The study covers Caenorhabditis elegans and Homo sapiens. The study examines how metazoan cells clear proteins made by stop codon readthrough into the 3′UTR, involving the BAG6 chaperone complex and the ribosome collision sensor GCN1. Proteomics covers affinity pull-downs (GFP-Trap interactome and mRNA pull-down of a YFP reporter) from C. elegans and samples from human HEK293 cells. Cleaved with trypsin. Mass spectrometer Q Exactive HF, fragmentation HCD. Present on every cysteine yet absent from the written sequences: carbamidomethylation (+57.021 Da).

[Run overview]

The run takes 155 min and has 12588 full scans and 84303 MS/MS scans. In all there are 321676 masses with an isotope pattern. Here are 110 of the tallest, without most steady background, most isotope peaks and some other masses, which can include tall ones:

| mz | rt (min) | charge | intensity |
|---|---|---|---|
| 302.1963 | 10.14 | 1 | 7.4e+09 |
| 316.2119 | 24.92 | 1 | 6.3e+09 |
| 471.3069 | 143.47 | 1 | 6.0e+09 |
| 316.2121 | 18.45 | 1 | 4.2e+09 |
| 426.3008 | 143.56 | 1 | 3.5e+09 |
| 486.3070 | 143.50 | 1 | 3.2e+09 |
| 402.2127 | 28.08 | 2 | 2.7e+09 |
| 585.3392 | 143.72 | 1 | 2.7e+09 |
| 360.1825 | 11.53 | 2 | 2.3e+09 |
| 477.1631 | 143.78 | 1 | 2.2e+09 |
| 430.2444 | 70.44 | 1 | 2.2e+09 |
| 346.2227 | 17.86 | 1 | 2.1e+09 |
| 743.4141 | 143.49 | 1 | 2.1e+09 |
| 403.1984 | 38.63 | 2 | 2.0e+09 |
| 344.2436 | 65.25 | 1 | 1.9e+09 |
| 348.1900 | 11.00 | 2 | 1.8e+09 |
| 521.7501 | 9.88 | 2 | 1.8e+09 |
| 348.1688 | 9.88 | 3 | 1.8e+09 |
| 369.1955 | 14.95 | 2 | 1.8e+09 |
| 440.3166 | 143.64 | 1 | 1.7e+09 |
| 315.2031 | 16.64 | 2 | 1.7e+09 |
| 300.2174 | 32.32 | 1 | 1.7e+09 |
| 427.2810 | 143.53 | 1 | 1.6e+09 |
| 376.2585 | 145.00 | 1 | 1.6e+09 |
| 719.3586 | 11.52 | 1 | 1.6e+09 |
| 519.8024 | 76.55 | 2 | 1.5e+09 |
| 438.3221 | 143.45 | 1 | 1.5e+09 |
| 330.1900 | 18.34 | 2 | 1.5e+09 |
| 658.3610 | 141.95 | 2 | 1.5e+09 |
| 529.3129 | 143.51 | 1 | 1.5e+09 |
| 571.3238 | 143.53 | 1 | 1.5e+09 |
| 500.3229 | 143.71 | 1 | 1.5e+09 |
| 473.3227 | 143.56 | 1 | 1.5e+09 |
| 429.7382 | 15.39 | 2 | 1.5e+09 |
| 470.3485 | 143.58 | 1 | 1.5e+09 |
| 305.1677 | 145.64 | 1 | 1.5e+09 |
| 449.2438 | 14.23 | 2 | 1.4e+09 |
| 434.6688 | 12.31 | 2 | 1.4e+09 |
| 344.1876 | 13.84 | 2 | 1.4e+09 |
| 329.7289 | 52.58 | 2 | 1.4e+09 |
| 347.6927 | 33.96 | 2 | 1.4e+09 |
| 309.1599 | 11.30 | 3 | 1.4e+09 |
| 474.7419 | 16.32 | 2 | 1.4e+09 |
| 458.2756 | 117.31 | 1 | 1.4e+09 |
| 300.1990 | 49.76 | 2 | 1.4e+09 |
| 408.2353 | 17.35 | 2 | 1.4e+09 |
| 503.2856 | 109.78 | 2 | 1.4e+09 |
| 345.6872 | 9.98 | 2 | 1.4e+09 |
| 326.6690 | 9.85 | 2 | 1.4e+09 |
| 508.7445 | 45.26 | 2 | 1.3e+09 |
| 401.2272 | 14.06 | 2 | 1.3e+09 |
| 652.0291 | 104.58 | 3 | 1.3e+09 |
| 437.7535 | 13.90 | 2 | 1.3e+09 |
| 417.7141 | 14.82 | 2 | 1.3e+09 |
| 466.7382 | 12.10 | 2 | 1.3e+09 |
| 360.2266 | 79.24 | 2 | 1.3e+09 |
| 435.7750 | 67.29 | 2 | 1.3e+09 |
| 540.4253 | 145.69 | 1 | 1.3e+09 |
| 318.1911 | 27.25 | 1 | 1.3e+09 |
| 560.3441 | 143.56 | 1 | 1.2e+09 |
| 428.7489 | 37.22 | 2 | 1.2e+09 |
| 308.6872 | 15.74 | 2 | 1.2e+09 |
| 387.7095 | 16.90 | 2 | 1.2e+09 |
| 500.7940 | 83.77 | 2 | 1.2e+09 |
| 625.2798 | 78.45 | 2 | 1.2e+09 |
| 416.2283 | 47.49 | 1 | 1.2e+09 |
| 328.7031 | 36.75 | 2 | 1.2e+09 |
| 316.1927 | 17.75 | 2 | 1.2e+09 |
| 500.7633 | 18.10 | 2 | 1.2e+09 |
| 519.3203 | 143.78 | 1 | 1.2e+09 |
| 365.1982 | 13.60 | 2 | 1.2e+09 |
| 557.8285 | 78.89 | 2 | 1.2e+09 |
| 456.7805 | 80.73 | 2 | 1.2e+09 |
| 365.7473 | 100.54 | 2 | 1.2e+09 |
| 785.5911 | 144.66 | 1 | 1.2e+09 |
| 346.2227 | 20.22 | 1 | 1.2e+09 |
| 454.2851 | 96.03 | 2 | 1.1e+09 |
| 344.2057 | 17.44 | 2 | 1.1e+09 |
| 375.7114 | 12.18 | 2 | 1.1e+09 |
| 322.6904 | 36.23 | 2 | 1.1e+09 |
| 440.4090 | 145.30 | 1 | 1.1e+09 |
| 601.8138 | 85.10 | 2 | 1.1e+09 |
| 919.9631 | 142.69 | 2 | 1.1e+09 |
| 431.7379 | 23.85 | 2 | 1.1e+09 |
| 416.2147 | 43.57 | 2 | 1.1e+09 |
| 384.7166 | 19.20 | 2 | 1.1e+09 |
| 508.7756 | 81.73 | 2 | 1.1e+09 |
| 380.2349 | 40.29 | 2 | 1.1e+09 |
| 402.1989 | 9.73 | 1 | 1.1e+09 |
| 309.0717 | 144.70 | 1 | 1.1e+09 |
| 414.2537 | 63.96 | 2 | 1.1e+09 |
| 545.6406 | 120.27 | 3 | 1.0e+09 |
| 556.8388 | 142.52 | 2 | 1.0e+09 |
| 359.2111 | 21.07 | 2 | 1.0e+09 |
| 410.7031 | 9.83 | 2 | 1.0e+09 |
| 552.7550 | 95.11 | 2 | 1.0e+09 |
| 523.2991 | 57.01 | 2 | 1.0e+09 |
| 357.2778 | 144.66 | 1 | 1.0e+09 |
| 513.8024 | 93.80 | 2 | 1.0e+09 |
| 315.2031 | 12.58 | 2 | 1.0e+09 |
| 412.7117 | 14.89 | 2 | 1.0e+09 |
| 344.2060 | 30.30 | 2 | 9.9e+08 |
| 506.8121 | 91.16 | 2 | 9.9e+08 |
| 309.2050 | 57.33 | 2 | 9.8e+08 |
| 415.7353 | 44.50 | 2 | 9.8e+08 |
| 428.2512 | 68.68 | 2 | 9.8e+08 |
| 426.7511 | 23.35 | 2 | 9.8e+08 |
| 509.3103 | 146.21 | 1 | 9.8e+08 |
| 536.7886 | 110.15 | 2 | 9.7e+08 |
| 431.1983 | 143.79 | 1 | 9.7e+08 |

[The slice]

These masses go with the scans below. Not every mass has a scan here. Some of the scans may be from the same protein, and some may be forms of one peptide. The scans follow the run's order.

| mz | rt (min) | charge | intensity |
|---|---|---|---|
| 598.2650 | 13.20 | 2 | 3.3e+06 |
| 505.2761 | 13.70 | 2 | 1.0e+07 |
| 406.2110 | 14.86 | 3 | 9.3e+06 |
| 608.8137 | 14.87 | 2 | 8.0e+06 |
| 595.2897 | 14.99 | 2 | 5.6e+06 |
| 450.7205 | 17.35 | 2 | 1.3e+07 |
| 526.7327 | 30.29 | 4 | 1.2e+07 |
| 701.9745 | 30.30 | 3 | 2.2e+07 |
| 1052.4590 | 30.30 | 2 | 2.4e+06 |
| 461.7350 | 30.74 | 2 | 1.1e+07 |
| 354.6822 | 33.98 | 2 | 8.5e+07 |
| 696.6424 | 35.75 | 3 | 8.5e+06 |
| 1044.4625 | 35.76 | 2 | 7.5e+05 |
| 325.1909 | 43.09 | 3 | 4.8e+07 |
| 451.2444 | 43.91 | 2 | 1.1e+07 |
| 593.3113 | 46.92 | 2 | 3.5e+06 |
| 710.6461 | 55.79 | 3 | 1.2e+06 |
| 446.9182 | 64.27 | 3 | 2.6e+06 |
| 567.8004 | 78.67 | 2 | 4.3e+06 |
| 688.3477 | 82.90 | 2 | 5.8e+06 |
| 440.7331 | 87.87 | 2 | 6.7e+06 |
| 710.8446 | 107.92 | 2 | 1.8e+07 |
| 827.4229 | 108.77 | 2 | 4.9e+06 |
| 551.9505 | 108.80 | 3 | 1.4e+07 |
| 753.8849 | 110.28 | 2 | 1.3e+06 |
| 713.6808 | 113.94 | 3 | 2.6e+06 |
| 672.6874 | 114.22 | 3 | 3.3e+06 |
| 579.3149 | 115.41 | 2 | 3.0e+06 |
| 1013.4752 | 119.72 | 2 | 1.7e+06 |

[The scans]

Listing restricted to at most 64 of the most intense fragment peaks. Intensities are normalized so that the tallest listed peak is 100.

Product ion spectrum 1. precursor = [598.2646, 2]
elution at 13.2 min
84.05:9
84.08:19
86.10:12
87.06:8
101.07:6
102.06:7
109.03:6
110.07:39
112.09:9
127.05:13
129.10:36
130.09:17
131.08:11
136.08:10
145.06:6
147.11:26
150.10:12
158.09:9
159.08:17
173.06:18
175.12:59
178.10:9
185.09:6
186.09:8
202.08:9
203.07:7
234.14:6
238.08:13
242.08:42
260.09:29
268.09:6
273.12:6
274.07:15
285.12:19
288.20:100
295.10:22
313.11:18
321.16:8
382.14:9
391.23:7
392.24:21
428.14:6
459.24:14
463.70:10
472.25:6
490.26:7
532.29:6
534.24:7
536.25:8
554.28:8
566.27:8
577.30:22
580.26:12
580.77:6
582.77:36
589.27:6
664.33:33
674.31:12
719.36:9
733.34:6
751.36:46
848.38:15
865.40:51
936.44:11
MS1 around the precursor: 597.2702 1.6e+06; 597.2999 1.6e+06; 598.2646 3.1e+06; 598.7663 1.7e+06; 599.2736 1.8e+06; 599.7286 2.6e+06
Top hit: GDSANSSSSDIR
Match probability: 0.99
Source protein: Cytoplasmic FMR1-interacting protein homolog (gex-2, O44518)
Peak labels:
86.10  Imm-L/I
87.06  Imm-N
112.09  Imm-R-NH3
131.08  internal-SA-CO
145.06  a2
158.09  y1-NH3
159.08  internal-SA
173.06  b2
175.12  y1
186.09  internal-AN
202.08  internal-NS
203.07  internal-DS
242.08  b3-H2O
260.09  b3
273.12  internal-SAN
288.20  y2
313.11  b4-H2O
428.14  b5-NH3
472.25  y4-H2O
490.26  y4
577.30  y5
664.33  y6
733.34  y7-H2O
751.36  y7
848.38  y8-NH3
865.40  y8
936.44  y9

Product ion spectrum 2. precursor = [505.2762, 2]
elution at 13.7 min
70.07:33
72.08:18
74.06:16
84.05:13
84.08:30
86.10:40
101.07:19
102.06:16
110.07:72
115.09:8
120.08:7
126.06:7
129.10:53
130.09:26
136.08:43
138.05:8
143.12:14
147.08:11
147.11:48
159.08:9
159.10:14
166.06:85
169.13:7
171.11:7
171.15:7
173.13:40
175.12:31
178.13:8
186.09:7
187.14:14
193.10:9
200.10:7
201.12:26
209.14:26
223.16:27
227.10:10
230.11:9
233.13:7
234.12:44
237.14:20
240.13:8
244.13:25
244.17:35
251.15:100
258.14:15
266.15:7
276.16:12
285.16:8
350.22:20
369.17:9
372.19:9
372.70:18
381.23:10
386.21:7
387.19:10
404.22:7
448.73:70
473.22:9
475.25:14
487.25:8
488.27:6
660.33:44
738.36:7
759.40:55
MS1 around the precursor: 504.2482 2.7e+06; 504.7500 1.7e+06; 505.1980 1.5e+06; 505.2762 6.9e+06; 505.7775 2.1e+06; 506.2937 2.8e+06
Top hit: IHVGQAQEK
Match probability: 0.99
Source protein: Protein containing ALS2cr12 (ALS2CR12) signature (pals-6, O45258)
Peak labels:
72.08  Imm-V
84.05  Imm-E-H2O
84.08  Imm-K-NH3
86.10  Imm-L/I
101.07  Imm-Q
102.06  Imm-E
110.07  Imm-H
129.10  y1-H2O
130.09  y1-NH3
147.11  y1
200.10  internal-QA
209.14  internal-HV-CO
223.16  a2
237.14  internal-HV
251.15  b2
258.14  y2-H2O
276.16  y2
285.16  internal-VGQ
350.22  b3
386.21  y3-H2O
387.19  y3-NH3
404.22  y3
448.73  y8++
475.25  y4
660.33  y6
759.40  y7

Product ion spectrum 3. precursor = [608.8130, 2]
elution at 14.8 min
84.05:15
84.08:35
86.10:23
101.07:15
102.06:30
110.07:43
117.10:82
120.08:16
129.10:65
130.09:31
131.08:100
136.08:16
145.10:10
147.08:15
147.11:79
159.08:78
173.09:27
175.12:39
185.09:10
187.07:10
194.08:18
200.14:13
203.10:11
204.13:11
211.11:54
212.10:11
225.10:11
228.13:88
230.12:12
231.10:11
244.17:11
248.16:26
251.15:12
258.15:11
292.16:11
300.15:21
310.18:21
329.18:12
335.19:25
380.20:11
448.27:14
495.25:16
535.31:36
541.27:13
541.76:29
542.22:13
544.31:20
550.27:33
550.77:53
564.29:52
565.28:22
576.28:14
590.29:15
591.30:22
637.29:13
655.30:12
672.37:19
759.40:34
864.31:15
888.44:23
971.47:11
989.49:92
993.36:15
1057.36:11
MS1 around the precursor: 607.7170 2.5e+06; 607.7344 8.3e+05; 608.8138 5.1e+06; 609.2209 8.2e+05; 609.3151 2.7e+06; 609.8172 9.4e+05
Top hit: VQTESHSLSTK
Match probability: 0.99
Source protein: Protein containing ALS2cr12 (ALS2CR12) signature (pals-6, O45258)
Peak labels:
84.05  Imm-E-H2O
84.08  Imm-K-NH3
86.10  Imm-L/I
101.07  Imm-Q
102.06  Imm-E
110.07  Imm-H
129.10  y1-H2O
130.09  y1-NH3
147.11  y1
200.14  a2
203.10  internal-TE-CO
211.11  b2-NH3
212.10  internal-QT-H2O
225.10  internal-SH
228.13  b2
230.12  internal-QT
231.10  internal-TE
248.16  y2
329.18  b3
335.19  y3
380.20  y7++
448.27  y4
495.25  y9++
535.31  y5
550.27  y10-H2O++
550.77  y10-NH3++
672.37  y6
759.40  y7
888.44  y8
989.49  y9

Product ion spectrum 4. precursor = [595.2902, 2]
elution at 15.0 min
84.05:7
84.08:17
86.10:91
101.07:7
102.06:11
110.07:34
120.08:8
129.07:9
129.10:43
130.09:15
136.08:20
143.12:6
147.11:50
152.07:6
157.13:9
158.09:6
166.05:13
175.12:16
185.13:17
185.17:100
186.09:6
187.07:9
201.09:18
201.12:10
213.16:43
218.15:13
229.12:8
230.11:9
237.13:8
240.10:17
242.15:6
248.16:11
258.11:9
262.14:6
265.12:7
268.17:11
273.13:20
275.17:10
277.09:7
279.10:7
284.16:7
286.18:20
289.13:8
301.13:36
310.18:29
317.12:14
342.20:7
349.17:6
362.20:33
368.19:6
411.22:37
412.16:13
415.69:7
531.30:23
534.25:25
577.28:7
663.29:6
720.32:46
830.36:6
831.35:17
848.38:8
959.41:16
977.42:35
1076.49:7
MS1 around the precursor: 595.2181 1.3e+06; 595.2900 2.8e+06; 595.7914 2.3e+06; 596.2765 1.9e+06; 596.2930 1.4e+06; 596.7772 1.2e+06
Top hit: IVEQGEGDSGAK
Match probability: 0.99
Source protein: DNA-directed RNA polymerase I subunit RPA2 homolog (rpoa-2, Q27493)
Peak labels:
84.05  Imm-E-H2O
84.08  Imm-K-NH3
86.10  Imm-L/I
101.07  Imm-Q
102.06  Imm-E
129.07  internal-GA
129.10  y1-H2O
130.09  y1-NH3
147.11  y1
158.09  internal-QG-CO
185.17  a2
186.09  internal-QG
187.07  internal-GE
201.12  y2-NH3
213.16  b2
218.15  y2
229.12  internal-VE
230.11  internal-EQ-CO
240.10  internal-EQ-H2O
258.11  internal-EQ
275.17  y3
342.20  b3
362.20  y4
415.69  y9-H2O++
534.25  y6
663.29  y7
720.32  y8
830.36  y9-H2O
831.35  y9-NH3
848.38  y9
959.41  y10-H2O
977.42  y10
1076.49  y11

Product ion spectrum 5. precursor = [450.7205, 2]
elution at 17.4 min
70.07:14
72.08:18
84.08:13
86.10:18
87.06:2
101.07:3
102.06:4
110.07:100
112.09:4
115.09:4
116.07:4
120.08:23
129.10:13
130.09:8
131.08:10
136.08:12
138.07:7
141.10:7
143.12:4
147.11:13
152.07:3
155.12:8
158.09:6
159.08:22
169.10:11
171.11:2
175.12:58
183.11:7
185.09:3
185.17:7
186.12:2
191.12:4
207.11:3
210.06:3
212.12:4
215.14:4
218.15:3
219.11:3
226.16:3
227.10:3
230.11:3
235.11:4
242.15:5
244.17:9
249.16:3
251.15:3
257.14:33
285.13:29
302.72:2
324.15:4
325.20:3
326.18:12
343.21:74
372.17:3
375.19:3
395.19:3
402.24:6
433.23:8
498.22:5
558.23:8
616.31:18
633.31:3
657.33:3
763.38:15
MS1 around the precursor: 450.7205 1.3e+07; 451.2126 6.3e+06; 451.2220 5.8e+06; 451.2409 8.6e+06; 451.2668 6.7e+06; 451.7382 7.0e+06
Top hit: HFSQEPR
Match probability: 0.40
Source protein: Pleckstrin homology domain-containing family M member 1 (PLEKHM1, Q9Y4G2, Homo sapiens), if the peptide is right
Peak labels:
70.07  Imm-P
101.07  Imm-Q
102.06  Imm-E
110.07  Imm-H
112.09  Imm-R-NH3
120.08  Imm-F
158.09  y1-NH3
175.12  y1
207.11  internal-FS-CO
227.10  internal-EP
235.11  internal-FS
257.14  a2
285.13  b2
372.17  b3
616.31  y5
763.38  y6

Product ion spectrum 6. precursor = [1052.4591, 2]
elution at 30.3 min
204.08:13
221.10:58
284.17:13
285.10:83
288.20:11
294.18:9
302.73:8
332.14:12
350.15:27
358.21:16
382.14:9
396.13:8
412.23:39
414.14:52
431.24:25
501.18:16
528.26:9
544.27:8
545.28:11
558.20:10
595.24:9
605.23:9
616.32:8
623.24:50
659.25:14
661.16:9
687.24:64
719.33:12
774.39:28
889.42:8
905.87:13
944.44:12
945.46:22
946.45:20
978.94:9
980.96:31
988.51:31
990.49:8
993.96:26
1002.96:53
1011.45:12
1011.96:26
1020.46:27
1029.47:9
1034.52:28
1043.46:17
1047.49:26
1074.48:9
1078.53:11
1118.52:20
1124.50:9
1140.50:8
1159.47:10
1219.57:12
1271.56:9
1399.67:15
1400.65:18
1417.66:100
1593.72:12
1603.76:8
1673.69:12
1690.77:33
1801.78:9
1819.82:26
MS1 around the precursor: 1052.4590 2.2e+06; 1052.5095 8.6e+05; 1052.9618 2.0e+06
Top hit: M[Oxidation]HESGEPTTATGDASANHFK
Match probability: 0.99
Source protein: Mitochondrial ornithine transporter 1 (CELE_T10F2.2, Q10050)
Peak labels:
221.10  b2-CH4SO
285.10  b2
294.18  y2
350.15  b3-CH4SO
396.13  b3-H2O
414.14  b3
431.24  y3
501.18  b4
528.26  y4-NH3
545.28  y4
558.20  b5
616.32  y5
623.24  b6-CH4SO
659.25  a6
687.24  b6
774.39  y7
889.42  y8
905.87  b18++
946.45  y9
978.94  y19++
1020.46  precursor-CH4SO++
1029.47  y10-H2O
1043.46  precursor-H2O++
1047.49  y10
1118.52  y11
1219.57  y12
1399.67  y14-H2O
1400.65  y14-NH3
1417.66  y14
1603.76  y16
1673.69  b17
1690.77  y17
1801.78  y18-H2O
1819.82  y18

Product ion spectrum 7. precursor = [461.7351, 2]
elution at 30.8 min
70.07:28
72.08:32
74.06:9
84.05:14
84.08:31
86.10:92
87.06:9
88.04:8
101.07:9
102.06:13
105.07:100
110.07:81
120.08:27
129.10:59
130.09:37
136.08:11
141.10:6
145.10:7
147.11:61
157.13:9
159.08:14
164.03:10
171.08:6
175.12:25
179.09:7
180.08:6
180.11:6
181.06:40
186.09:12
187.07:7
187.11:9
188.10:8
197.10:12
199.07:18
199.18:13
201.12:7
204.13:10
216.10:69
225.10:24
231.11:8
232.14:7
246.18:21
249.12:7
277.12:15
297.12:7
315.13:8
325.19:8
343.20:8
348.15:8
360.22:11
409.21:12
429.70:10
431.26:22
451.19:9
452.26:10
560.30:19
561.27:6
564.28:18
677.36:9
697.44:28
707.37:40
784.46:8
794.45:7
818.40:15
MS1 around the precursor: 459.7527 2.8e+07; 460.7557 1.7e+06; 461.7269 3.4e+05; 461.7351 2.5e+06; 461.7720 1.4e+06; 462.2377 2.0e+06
Top hit: SQFEANVK
Match probability: 0.99
Source protein: Protein containing ALS2cr12 (ALS2CR12) signature (pals-6, O45258)
Peak labels:
72.08  Imm-V
84.05  Imm-E-H2O
84.08  Imm-K-NH3
87.06  Imm-N
101.07  Imm-Q
102.06  Imm-E
120.08  Imm-F
129.10  y1-H2O
130.09  y1-NH3
147.11  y1
188.10  a2
199.07  b2-NH3
216.10  b2
246.18  y2
297.12  internal-EAN-H2O
315.13  internal-EAN
343.20  y3-NH3
348.15  internal-FEA
360.22  y3
409.21  y7-H2O++
431.26  y4
560.30  y5
707.37  y6
818.40  y7-NH3

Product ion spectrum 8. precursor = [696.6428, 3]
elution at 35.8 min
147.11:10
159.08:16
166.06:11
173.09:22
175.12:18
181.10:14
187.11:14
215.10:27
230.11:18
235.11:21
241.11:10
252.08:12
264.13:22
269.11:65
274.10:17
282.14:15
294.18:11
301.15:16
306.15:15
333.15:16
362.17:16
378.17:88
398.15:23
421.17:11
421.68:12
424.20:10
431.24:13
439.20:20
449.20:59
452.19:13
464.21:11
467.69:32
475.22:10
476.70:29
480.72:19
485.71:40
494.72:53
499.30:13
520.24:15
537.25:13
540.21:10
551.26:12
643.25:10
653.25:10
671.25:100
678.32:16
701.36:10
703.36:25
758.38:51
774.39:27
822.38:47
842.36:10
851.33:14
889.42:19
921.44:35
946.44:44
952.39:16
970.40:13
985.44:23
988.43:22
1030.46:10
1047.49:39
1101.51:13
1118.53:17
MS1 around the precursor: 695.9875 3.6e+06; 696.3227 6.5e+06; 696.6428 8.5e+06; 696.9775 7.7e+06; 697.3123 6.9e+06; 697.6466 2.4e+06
Relative to scan 6, the neutral mass is about 16.00 Da lighter. Shared peaks include scan 6's y2, y3, y7, y8, y9, y10 and y11. Shifted by that mass: that scan's b2 to 269.11, b3 to 398.15, b6 to 671.25.
Top hit: MHESGEPTTATGDASANHFK
Match probability: 0.99
Source protein: Mitochondrial ornithine transporter 1 (CELE_T10F2.2, Q10050)
Peak labels:
147.11  y1
230.11  internal-ATG
241.11  a2
269.11  b2
274.10  internal-ESG
294.18  y2
398.15  b3
431.24  y3
476.70  b9-H2O++
643.25  a6
671.25  b6
703.36  y6
774.39  y7
851.33  b8-H2O
889.42  y8
946.44  y9
952.39  b9-H2O
970.40  b9
1030.46  y10-NH3
1047.49  y10
1101.51  y11-NH3
1118.53  y11

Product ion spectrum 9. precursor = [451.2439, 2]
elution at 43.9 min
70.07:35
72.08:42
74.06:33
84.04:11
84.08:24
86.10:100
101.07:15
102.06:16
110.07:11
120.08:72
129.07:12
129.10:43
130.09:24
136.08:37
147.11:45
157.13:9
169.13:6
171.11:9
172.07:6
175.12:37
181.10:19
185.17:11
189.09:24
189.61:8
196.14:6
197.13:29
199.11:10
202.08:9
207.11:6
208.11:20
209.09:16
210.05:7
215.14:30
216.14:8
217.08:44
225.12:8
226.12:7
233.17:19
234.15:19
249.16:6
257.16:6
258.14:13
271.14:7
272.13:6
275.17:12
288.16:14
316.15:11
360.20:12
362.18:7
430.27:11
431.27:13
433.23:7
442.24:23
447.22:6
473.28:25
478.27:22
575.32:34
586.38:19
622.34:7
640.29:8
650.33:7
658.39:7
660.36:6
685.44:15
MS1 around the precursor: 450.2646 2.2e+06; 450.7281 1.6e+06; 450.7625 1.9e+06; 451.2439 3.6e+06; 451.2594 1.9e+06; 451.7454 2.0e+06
Top hit: QPTPPFSK
Match probability: 0.98
Source protein: Delta(3,5)-Delta(2,4)-dienoyl-CoA isomerase, mitochondrial (CELE_F58A6.1, Q20959)
Peak labels:
70.07  Imm-P
74.06  Imm-T
84.04  Imm-Q-NH3
84.08  Imm-K-NH3
101.07  a1
120.08  Imm-F
129.10  y1-H2O
130.09  y1-NH3
147.11  y1
208.11  b2-H2O
209.09  b2-NH3
226.12  b2
234.15  y2
288.16  y5++
442.24  precursor-H2O++
478.27  y4
575.32  y5
650.33  b6-H2O

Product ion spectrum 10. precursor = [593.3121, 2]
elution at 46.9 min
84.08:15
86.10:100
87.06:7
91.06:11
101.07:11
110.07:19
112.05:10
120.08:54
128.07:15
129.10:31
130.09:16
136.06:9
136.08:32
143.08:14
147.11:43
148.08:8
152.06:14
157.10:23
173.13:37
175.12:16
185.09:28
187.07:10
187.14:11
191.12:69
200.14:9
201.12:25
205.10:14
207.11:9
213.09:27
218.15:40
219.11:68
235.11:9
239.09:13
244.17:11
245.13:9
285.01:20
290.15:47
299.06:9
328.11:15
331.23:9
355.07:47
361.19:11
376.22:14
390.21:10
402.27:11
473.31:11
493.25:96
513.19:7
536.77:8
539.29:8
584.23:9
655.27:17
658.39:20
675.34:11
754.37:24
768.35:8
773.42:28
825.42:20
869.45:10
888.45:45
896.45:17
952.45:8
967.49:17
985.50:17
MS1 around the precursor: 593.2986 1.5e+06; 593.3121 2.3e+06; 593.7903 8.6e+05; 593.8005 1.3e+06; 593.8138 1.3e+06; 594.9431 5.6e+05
Top hit: ISPDDGQAAIAK
Match probability: 0.99
Source protein: Cytoplasmic FMR1-interacting protein homolog (gex-2, O44518)
Peak labels:
84.08  Imm-K-NH3
86.10  Imm-L/I
101.07  Imm-Q
129.10  y1-H2O
130.09  y1-NH3
147.11  y1
173.13  a2
200.14  y2-H2O
201.12  b2
218.15  y2
328.11  internal-PDD
331.23  y3
402.27  y4
473.31  y5
493.25  y10++
513.19  internal-PDDGQ
536.77  y11++
584.23  internal-PDDGQA
658.39  y7
773.42  y8
888.45  y9
967.49  y10-H2O
985.50  y10

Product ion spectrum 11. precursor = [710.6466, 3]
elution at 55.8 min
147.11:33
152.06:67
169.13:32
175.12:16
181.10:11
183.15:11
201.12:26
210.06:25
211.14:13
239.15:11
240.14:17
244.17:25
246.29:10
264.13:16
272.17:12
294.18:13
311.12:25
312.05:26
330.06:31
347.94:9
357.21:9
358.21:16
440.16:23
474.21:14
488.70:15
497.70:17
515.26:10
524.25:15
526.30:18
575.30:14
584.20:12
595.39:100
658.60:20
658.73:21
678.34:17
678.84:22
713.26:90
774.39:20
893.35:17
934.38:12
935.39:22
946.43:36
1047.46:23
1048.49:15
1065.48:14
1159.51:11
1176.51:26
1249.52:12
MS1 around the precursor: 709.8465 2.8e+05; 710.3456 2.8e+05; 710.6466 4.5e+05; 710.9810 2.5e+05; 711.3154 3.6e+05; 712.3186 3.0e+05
Compared with scan 8, the neutral mass is about 42.01 Da heavier. Recurring here: that scan's y1, y2, y7 and y9. Moved by the same mass: that scan's b2 to 311.12, b3 to 440.16, b6 to 713.26.
Top hit: [Acetyl]-MHESGEPTTATGDASANHFK
Match probability: 0.90
Source protein: Mitochondrial ornithine transporter 1 (CELE_T10F2.2, Q10050)
Peak labels:
147.11  y1
294.18  y2
311.12  b2
440.16  b3
497.70  b9-H2O++
524.25  y10++
713.26  b6
774.39  y7
893.35  b8-H2O
946.43  y9

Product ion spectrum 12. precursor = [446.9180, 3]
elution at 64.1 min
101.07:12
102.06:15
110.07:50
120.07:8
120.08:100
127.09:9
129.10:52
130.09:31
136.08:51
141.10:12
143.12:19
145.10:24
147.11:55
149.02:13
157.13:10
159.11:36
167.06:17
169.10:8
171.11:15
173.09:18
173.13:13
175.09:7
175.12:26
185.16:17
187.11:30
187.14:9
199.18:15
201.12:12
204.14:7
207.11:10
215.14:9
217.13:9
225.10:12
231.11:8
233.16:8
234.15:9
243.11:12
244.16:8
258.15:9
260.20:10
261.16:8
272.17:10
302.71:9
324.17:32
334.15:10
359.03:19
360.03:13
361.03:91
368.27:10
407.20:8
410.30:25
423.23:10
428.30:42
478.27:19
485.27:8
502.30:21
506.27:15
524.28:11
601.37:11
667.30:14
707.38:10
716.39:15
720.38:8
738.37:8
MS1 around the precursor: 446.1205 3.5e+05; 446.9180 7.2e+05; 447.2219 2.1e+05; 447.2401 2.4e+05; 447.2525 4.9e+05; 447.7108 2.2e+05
Top hit: VSHVTVDVNQLK
Match probability: 0.99
Source protein: Chorein N-terminal domain-containing protein (C44H4.4, G5EE16)
Peak labels:
101.07  Imm-Q
110.07  Imm-H
129.10  y1-H2O
130.09  y1-NH3
147.11  y1
159.11  a2
169.10  b2-H2O
187.11  b2
260.20  y2
324.17  b3
423.23  b4
485.27  y4-NH3
502.30  y4
506.27  b5-H2O
524.28  b5
601.37  y5
716.39  y6
738.37  b7

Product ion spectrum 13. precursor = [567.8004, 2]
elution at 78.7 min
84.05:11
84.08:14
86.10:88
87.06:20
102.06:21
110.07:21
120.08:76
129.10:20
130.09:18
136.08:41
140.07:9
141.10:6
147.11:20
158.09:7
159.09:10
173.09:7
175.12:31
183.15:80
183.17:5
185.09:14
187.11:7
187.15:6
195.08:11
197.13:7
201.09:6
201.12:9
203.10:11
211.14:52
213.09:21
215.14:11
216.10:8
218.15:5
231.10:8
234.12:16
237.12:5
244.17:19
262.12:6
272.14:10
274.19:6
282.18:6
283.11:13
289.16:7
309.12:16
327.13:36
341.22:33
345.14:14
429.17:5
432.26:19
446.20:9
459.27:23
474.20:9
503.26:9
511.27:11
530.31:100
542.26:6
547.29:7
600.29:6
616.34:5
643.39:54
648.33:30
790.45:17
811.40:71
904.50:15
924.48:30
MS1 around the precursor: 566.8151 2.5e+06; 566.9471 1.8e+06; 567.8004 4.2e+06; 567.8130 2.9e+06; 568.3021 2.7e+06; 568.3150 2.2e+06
Top hit: ETNFIAAVNR
Match probability: 0.99
Source protein: Protein containing ALS2cr12 (ALS2CR12) signature (pals-6, O45258)
Peak labels:
84.05  Imm-E-H2O
86.10  Imm-L/I
87.06  Imm-N
102.06  a1
120.08  Imm-F
158.09  y1-NH3
175.12  y1
203.10  a2
213.09  b2-H2O
216.10  internal-TN
231.10  b2
234.12  internal-NF-CO
262.12  internal-NF
272.14  y2-NH3
289.16  y2
327.13  b3-H2O
345.14  b3
459.27  y4
474.20  b4-H2O
530.31  y5
643.39  y6
790.45  y7
904.50  y8
Probably mixed in: LPIYTDSVAR (2+, m/z 567.81): b2 211.14, y4 432.26, y5 547.29, y6 648.33, y7 811.40, y8 924.48

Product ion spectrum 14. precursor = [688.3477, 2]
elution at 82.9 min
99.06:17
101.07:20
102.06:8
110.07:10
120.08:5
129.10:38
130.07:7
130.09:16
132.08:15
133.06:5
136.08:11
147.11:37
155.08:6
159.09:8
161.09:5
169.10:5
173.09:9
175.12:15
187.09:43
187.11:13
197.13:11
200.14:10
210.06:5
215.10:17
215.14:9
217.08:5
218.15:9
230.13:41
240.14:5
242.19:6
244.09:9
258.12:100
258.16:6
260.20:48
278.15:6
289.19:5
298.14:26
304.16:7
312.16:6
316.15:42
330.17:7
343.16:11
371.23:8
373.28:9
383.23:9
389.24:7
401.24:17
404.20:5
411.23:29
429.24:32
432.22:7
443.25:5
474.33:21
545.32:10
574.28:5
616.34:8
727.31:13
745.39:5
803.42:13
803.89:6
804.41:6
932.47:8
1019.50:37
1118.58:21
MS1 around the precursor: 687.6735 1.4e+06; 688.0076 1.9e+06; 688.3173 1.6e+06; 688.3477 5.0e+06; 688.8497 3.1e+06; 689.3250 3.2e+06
Top hit: AWVSENGSGVELK
Match probability: 0.99
Source protein: Reticulon-4-interacting protein 1, mitochondrial (rad-8, Q4W4Z2)
Peak labels:
102.06  Imm-E
129.10  y1-H2O
130.09  y1-NH3
147.11  y1
159.09  Imm-W
230.13  a2
242.19  y2-H2O
258.12  b2
260.20  y2
298.14  internal-VSE-H2O
316.15  internal-VSE
371.23  y3-H2O
389.24  y3
727.31  b7-NH3
803.42  y8
932.47  y9
1019.50  y10
1118.58  y11

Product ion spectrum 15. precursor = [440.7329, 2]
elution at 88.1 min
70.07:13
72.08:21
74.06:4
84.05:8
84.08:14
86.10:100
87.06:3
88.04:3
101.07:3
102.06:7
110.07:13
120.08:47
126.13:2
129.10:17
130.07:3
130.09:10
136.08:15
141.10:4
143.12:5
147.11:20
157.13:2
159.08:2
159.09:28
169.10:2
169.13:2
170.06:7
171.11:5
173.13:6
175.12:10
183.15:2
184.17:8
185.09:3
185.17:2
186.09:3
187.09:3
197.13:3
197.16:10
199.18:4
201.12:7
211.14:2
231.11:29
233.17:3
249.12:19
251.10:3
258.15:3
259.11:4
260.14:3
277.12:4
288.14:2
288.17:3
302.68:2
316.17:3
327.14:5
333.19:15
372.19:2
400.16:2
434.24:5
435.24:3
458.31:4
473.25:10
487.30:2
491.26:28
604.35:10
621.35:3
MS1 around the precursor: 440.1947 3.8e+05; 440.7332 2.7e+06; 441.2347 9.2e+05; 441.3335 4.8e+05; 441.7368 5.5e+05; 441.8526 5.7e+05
Top hit: EFLGTWK
Match probability: 0.99
Source protein: Reticulon-4-interacting protein 1, mitochondrial (rad-8, Q4W4Z2)
Peak labels:
74.06  Imm-T
84.05  Imm-E-H2O
84.08  Imm-K-NH3
86.10  Imm-L/I
102.06  a1
120.08  Imm-F
129.10  y1-H2O
130.09  y1-NH3
143.12  internal-LG-CO
147.11  y1
159.08  internal-GT
159.09  Imm-W
171.11  internal-LG
249.12  a2
259.11  b2-H2O
260.14  internal-TW-CO
277.12  b2
288.14  internal-TW
302.68  y5++
316.17  y2-NH3
333.19  y2
372.19  b3-H2O
434.24  y3
473.25  y4-H2O
491.26  y4
604.35  y5

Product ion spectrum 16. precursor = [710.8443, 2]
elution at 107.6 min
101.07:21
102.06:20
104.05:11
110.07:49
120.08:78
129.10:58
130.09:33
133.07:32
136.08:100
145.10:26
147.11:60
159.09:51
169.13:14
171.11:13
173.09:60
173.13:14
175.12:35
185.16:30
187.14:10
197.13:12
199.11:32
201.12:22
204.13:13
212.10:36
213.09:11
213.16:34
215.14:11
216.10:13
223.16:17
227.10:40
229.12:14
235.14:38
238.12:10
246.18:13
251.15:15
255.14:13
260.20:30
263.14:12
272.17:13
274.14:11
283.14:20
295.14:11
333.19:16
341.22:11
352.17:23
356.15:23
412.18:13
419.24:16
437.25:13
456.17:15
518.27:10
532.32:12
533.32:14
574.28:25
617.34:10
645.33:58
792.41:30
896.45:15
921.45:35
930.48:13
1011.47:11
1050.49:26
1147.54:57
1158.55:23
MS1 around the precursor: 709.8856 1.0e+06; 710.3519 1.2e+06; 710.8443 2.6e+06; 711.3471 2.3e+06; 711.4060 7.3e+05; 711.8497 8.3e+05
Top hit: TATPEEFPEFPR
Match probability: 0.99
Source protein: Chorein N-terminal domain-containing protein (C44H4.4, G5EE16)
Peak labels:
102.06  Imm-E
120.08  Imm-F
145.10  a2
173.09  b2
175.12  y1
255.14  y2-NH3
272.17  y2
274.14  b3
356.15  internal-PEE
419.24  y3
574.28  y9++
645.33  y5
792.41  y6
921.45  y7
1050.49  y8
1147.54  y9

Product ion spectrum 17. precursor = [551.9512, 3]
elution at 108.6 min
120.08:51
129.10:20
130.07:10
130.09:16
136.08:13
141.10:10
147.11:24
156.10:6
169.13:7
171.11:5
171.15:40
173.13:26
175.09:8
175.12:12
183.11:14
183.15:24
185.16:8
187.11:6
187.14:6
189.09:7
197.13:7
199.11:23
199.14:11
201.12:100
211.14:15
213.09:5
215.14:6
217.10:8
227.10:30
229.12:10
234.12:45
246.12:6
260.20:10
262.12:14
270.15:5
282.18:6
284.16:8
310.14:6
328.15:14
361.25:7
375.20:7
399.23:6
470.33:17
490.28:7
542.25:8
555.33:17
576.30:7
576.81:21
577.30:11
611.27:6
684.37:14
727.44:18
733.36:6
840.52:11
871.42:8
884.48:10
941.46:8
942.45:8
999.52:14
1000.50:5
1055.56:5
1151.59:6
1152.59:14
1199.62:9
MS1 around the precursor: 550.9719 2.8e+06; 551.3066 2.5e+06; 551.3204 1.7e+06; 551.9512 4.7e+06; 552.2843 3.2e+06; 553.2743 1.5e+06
Top hit: DLPETVDSLEGHTLK
Match probability: 0.99
Source protein: Protein containing ALS2cr12 (ALS2CR12) signature (pals-6, O45258)
Peak labels:
129.10  y1-H2O
130.09  y1-NH3
147.11  y1
201.12  a2
229.12  b2
260.20  y2
310.14  internal-PET-H2O
328.15  internal-PET
361.25  y3
399.23  y7++
542.25  internal-PETVD
555.33  y5
684.37  y6
884.48  y8
999.52  y9
1199.62  y11

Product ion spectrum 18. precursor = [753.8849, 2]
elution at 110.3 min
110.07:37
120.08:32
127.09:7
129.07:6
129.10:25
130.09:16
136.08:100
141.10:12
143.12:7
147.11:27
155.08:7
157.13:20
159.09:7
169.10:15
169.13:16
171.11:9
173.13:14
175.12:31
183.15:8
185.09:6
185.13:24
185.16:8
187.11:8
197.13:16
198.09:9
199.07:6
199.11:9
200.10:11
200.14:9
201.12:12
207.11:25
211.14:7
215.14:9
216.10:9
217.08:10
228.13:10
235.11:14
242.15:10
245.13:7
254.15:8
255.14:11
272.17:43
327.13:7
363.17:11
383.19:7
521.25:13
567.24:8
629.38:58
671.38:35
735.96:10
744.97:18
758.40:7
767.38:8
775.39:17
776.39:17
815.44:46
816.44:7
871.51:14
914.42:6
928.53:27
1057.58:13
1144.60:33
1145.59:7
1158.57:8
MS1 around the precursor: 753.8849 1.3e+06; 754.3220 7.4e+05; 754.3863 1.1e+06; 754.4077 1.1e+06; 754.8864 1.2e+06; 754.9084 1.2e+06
Top hit: YAQSEIGEPFIPR
Match probability: 0.99
Source protein: Vang-like protein (vang-1, H2KY90)
Peak labels:
120.08  Imm-F
136.08  Imm-Y
143.12  internal-IG-CO
171.11  internal-IG
175.12  y1
183.15  internal-IP-CO
198.09  internal-QS-H2O
199.07  internal-SE-H2O
200.10  internal-AQ
207.11  a2
211.14  internal-IP
216.10  internal-QS
217.08  internal-SE
235.11  b2
245.13  internal-PF
255.14  y2-NH3
272.17  y2
363.17  b3
629.38  y5
815.44  y7
928.53  y8
1057.58  y9
1144.60  y10

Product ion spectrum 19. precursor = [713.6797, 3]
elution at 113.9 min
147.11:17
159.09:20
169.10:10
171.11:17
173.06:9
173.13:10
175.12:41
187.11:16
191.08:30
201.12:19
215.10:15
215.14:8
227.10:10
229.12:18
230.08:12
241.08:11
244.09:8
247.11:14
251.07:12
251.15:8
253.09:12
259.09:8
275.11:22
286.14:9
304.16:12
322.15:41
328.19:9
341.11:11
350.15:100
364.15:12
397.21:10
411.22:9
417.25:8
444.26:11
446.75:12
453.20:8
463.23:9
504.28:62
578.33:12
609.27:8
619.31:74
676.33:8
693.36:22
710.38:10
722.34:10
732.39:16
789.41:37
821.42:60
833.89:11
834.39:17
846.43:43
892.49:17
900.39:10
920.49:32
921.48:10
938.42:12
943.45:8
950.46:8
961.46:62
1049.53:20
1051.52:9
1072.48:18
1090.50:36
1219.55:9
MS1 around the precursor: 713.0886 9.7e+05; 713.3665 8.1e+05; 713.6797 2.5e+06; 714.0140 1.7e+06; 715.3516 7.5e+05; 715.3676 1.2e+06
Top hit: no confident match

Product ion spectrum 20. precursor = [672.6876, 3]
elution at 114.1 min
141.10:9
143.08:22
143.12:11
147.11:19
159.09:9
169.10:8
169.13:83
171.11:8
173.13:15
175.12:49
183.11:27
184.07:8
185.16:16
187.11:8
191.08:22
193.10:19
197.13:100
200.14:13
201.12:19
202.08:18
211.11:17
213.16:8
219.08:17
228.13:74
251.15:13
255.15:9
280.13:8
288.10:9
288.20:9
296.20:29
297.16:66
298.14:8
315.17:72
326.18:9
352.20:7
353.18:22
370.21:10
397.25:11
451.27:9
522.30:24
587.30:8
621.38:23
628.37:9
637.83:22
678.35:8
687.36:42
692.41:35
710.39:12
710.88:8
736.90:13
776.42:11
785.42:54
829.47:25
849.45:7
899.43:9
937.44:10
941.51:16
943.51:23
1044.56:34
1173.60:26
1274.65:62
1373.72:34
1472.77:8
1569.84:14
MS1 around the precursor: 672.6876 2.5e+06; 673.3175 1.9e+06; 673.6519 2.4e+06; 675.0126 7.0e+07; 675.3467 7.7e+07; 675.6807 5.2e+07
Top hit: INSMPVVTETNHAVAYLR via the M+1 peak
Match probability: 0.99
Source protein: Protein containing ALS2cr12 (ALS2CR12) signature (pals-6, O45258)
Peak labels:
143.12  internal-AV-CO
169.13  internal-PV-CO
171.11  internal-AV
173.13  internal-VT-CO
175.12  y1
183.11  internal-VT-H2O
184.07  internal-NS-H2O
191.08  internal-SM-CO
197.13  internal-PV
200.14  a2
201.12  internal-VT
202.08  internal-NS
211.11  b2-NH3
219.08  internal-SM
228.13  b2
288.20  y2
296.20  internal-PVV
297.16  b3-H2O
298.14  b3-NH3
315.17  b3
397.25  internal-PVVT
451.27  y3
522.30  y4
587.30  y10++
621.38  y5
637.83  y11++
678.35  y12-H2O++
687.36  y12++
692.41  y6
736.90  y13++
776.42  y14-H2O++
785.42  y14++
829.47  y7
943.51  y8
1044.56  y9
1173.60  y10
1274.65  y11
1373.72  y12
1472.77  y13
1569.84  y14

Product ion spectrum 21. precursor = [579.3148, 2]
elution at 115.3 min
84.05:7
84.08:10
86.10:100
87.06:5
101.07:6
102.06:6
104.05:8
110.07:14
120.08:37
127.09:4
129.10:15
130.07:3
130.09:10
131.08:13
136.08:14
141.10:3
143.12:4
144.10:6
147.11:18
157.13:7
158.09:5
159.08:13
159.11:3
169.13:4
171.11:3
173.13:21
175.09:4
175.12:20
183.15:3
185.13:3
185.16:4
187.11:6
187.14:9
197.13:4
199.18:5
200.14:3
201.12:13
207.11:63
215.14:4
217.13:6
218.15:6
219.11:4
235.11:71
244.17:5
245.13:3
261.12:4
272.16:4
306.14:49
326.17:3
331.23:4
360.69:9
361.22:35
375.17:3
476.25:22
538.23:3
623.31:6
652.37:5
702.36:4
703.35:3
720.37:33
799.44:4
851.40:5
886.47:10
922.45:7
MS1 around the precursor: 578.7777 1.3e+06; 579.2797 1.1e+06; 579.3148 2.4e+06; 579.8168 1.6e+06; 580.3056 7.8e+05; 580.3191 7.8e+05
Top hit: SAISFASYIAK
Match probability: 0.99
Source protein: Chorein N-terminal domain-containing protein (C44H4.4, G5EE16)
Peak labels:
84.08  Imm-K-NH3
86.10  Imm-L/I
120.08  Imm-F
129.10  y1-H2O
130.09  y1-NH3
131.08  a2
136.08  Imm-Y
147.11  y1
159.08  b2
200.14  y2-H2O
201.12  y2-NH3
218.15  y2
244.17  a3
272.16  b3
306.14  internal-SFA
331.23  y3
652.37  y6
799.44  y7
886.47  y8

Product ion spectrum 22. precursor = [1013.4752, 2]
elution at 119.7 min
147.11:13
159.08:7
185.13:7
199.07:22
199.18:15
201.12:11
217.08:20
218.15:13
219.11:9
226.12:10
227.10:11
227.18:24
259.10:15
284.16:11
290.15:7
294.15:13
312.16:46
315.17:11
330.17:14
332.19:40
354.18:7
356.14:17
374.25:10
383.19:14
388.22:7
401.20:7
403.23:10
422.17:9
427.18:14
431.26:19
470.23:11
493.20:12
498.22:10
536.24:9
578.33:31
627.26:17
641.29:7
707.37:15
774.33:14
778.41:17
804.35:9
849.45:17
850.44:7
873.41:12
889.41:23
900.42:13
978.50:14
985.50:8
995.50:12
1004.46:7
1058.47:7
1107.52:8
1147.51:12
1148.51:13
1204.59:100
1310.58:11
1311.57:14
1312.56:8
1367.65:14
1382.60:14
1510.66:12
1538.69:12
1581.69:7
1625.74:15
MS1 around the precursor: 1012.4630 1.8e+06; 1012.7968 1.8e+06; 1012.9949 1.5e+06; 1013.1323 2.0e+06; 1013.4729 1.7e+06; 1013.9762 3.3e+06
Top hit: ESIASGNYPEEAAEFVNAK
Match probability: 0.99
Source protein: Tubulin-specific chaperone A (tbca-1, Q95XR1)
Peak labels:
147.11  y1
159.08  internal-AS
185.13  internal-IA
199.07  b2-H2O
201.12  y2-NH3
217.08  b2
218.15  y2
227.10  internal-PE
259.10  internal-SGN
312.16  b3-H2O
315.17  y3-NH3
330.17  b3
332.19  y3
356.14  internal-PEE
383.19  b4-H2O
401.20  b4
422.17  internal-SGNY
427.18  internal-PEEA
431.26  y4
470.23  b5-H2O
498.22  internal-PEEAA
578.33  y5
627.26  internal-PEEAAE
641.29  b7-H2O
707.37  y6
778.41  y7
804.35  b8-H2O
849.45  y8
978.50  y9
1107.52  y10
1204.59  y11
1367.65  y12
1625.74  y15

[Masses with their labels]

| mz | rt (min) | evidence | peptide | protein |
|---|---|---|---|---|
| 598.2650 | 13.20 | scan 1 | GDSANSSSSDIR | gex-2 |
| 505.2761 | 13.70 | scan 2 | IHVGQAQEK | pals-6 |
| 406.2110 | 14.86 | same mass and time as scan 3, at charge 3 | VQTESHSLSTK | pals-6 |
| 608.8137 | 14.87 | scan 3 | VQTESHSLSTK | pals-6 |
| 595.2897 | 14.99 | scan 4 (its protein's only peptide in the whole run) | IVEQGEGDSGAK | rpoa-2 (rests on one peptide) |
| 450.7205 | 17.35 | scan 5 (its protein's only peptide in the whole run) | HFSQEPR (only a guess) | PLEKHM1, if the peptide is right (rests on one peptide) |
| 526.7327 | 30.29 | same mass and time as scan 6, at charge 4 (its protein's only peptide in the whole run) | M[Oxidation]HESGEPTTATGDASANHFK | Mitochondrial ornithine transporter 1 (Q10050) (rests on one peptide) |
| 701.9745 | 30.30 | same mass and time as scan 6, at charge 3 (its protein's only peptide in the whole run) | M[Oxidation]HESGEPTTATGDASANHFK | Mitochondrial ornithine transporter 1 (Q10050) (rests on one peptide) |
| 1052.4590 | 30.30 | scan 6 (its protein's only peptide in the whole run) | M[Oxidation]HESGEPTTATGDASANHFK | Mitochondrial ornithine transporter 1 (Q10050) (rests on one peptide) |
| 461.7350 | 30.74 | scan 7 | SQFEANVK | pals-6 |
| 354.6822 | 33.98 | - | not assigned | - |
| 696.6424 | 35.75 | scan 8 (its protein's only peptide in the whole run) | MHESGEPTTATGDASANHFK | Mitochondrial ornithine transporter 1 (Q10050) (rests on one peptide) |
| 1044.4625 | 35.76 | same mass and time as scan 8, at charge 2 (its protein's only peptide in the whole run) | MHESGEPTTATGDASANHFK | Mitochondrial ornithine transporter 1 (Q10050) (rests on one peptide) |
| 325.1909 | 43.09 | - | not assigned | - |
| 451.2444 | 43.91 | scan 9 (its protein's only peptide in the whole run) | QPTPPFSK | Delta(3,5)-Delta(2,4)-dienoyl-CoA isomerase, mitochondrial (Q20959) (rests on one peptide) |
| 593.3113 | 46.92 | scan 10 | ISPDDGQAAIAK | gex-2 |
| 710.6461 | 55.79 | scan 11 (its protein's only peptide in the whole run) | [Acetyl]-MHESGEPTTATGDASANHFK | Mitochondrial ornithine transporter 1 (Q10050) (rests on one peptide) |
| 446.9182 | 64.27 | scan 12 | VSHVTVDVNQLK | C44H4.4 |
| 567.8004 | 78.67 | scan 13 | ETNFIAAVNR | pals-6 |
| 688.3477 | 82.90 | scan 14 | AWVSENGSGVELK | rad-8 |
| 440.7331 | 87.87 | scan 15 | EFLGTWK | rad-8 |
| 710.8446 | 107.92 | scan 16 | TATPEEFPEFPR | C44H4.4 |
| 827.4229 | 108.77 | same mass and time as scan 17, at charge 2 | DLPETVDSLEGHTLK | pals-6 |
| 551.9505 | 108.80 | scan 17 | DLPETVDSLEGHTLK | pals-6 |
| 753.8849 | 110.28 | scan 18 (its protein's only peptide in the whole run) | YAQSEIGEPFIPR | vang-1 (rests on one peptide) |
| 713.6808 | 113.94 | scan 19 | not assigned | - |
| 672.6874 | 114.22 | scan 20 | INSMPVVTETNHAVAYLR via the M+1 peak | pals-6 |
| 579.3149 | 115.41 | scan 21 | SAISFASYIAK | C44H4.4 |
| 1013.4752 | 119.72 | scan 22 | ESIASGNYPEEAAEFVNAK | tbca-1 |

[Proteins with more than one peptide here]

- Scans 1 and 10: 2 peptides of Cytoplasmic FMR1-interacting protein homolog (gex-2, O44518). These scans cover residues 536-547 and 1069-1080 of its 1262 residues.
- Scans 2, 3, 7, 13, 17 and 20: 6 peptides of Protein containing ALS2cr12 (ALS2CR12) signature (pals-6, O45258). These scans cover residues 93-100, 222-230, 234-243, 250-264 and 356-384 of its 409 residues.
- Scans 12, 16 and 21: 3 peptides of Chorein N-terminal domain-containing protein (C44H4.4, G5EE16). These scans cover residues 255-265, 771-782 and 924-935 of its 996 residues.
- Scans 14 and 15: 2 peptides of Reticulon-4-interacting protein 1, mitochondrial (rad-8, Q4W4Z2). These scans cover residues 20-32 and 68-74 of its 366 residues.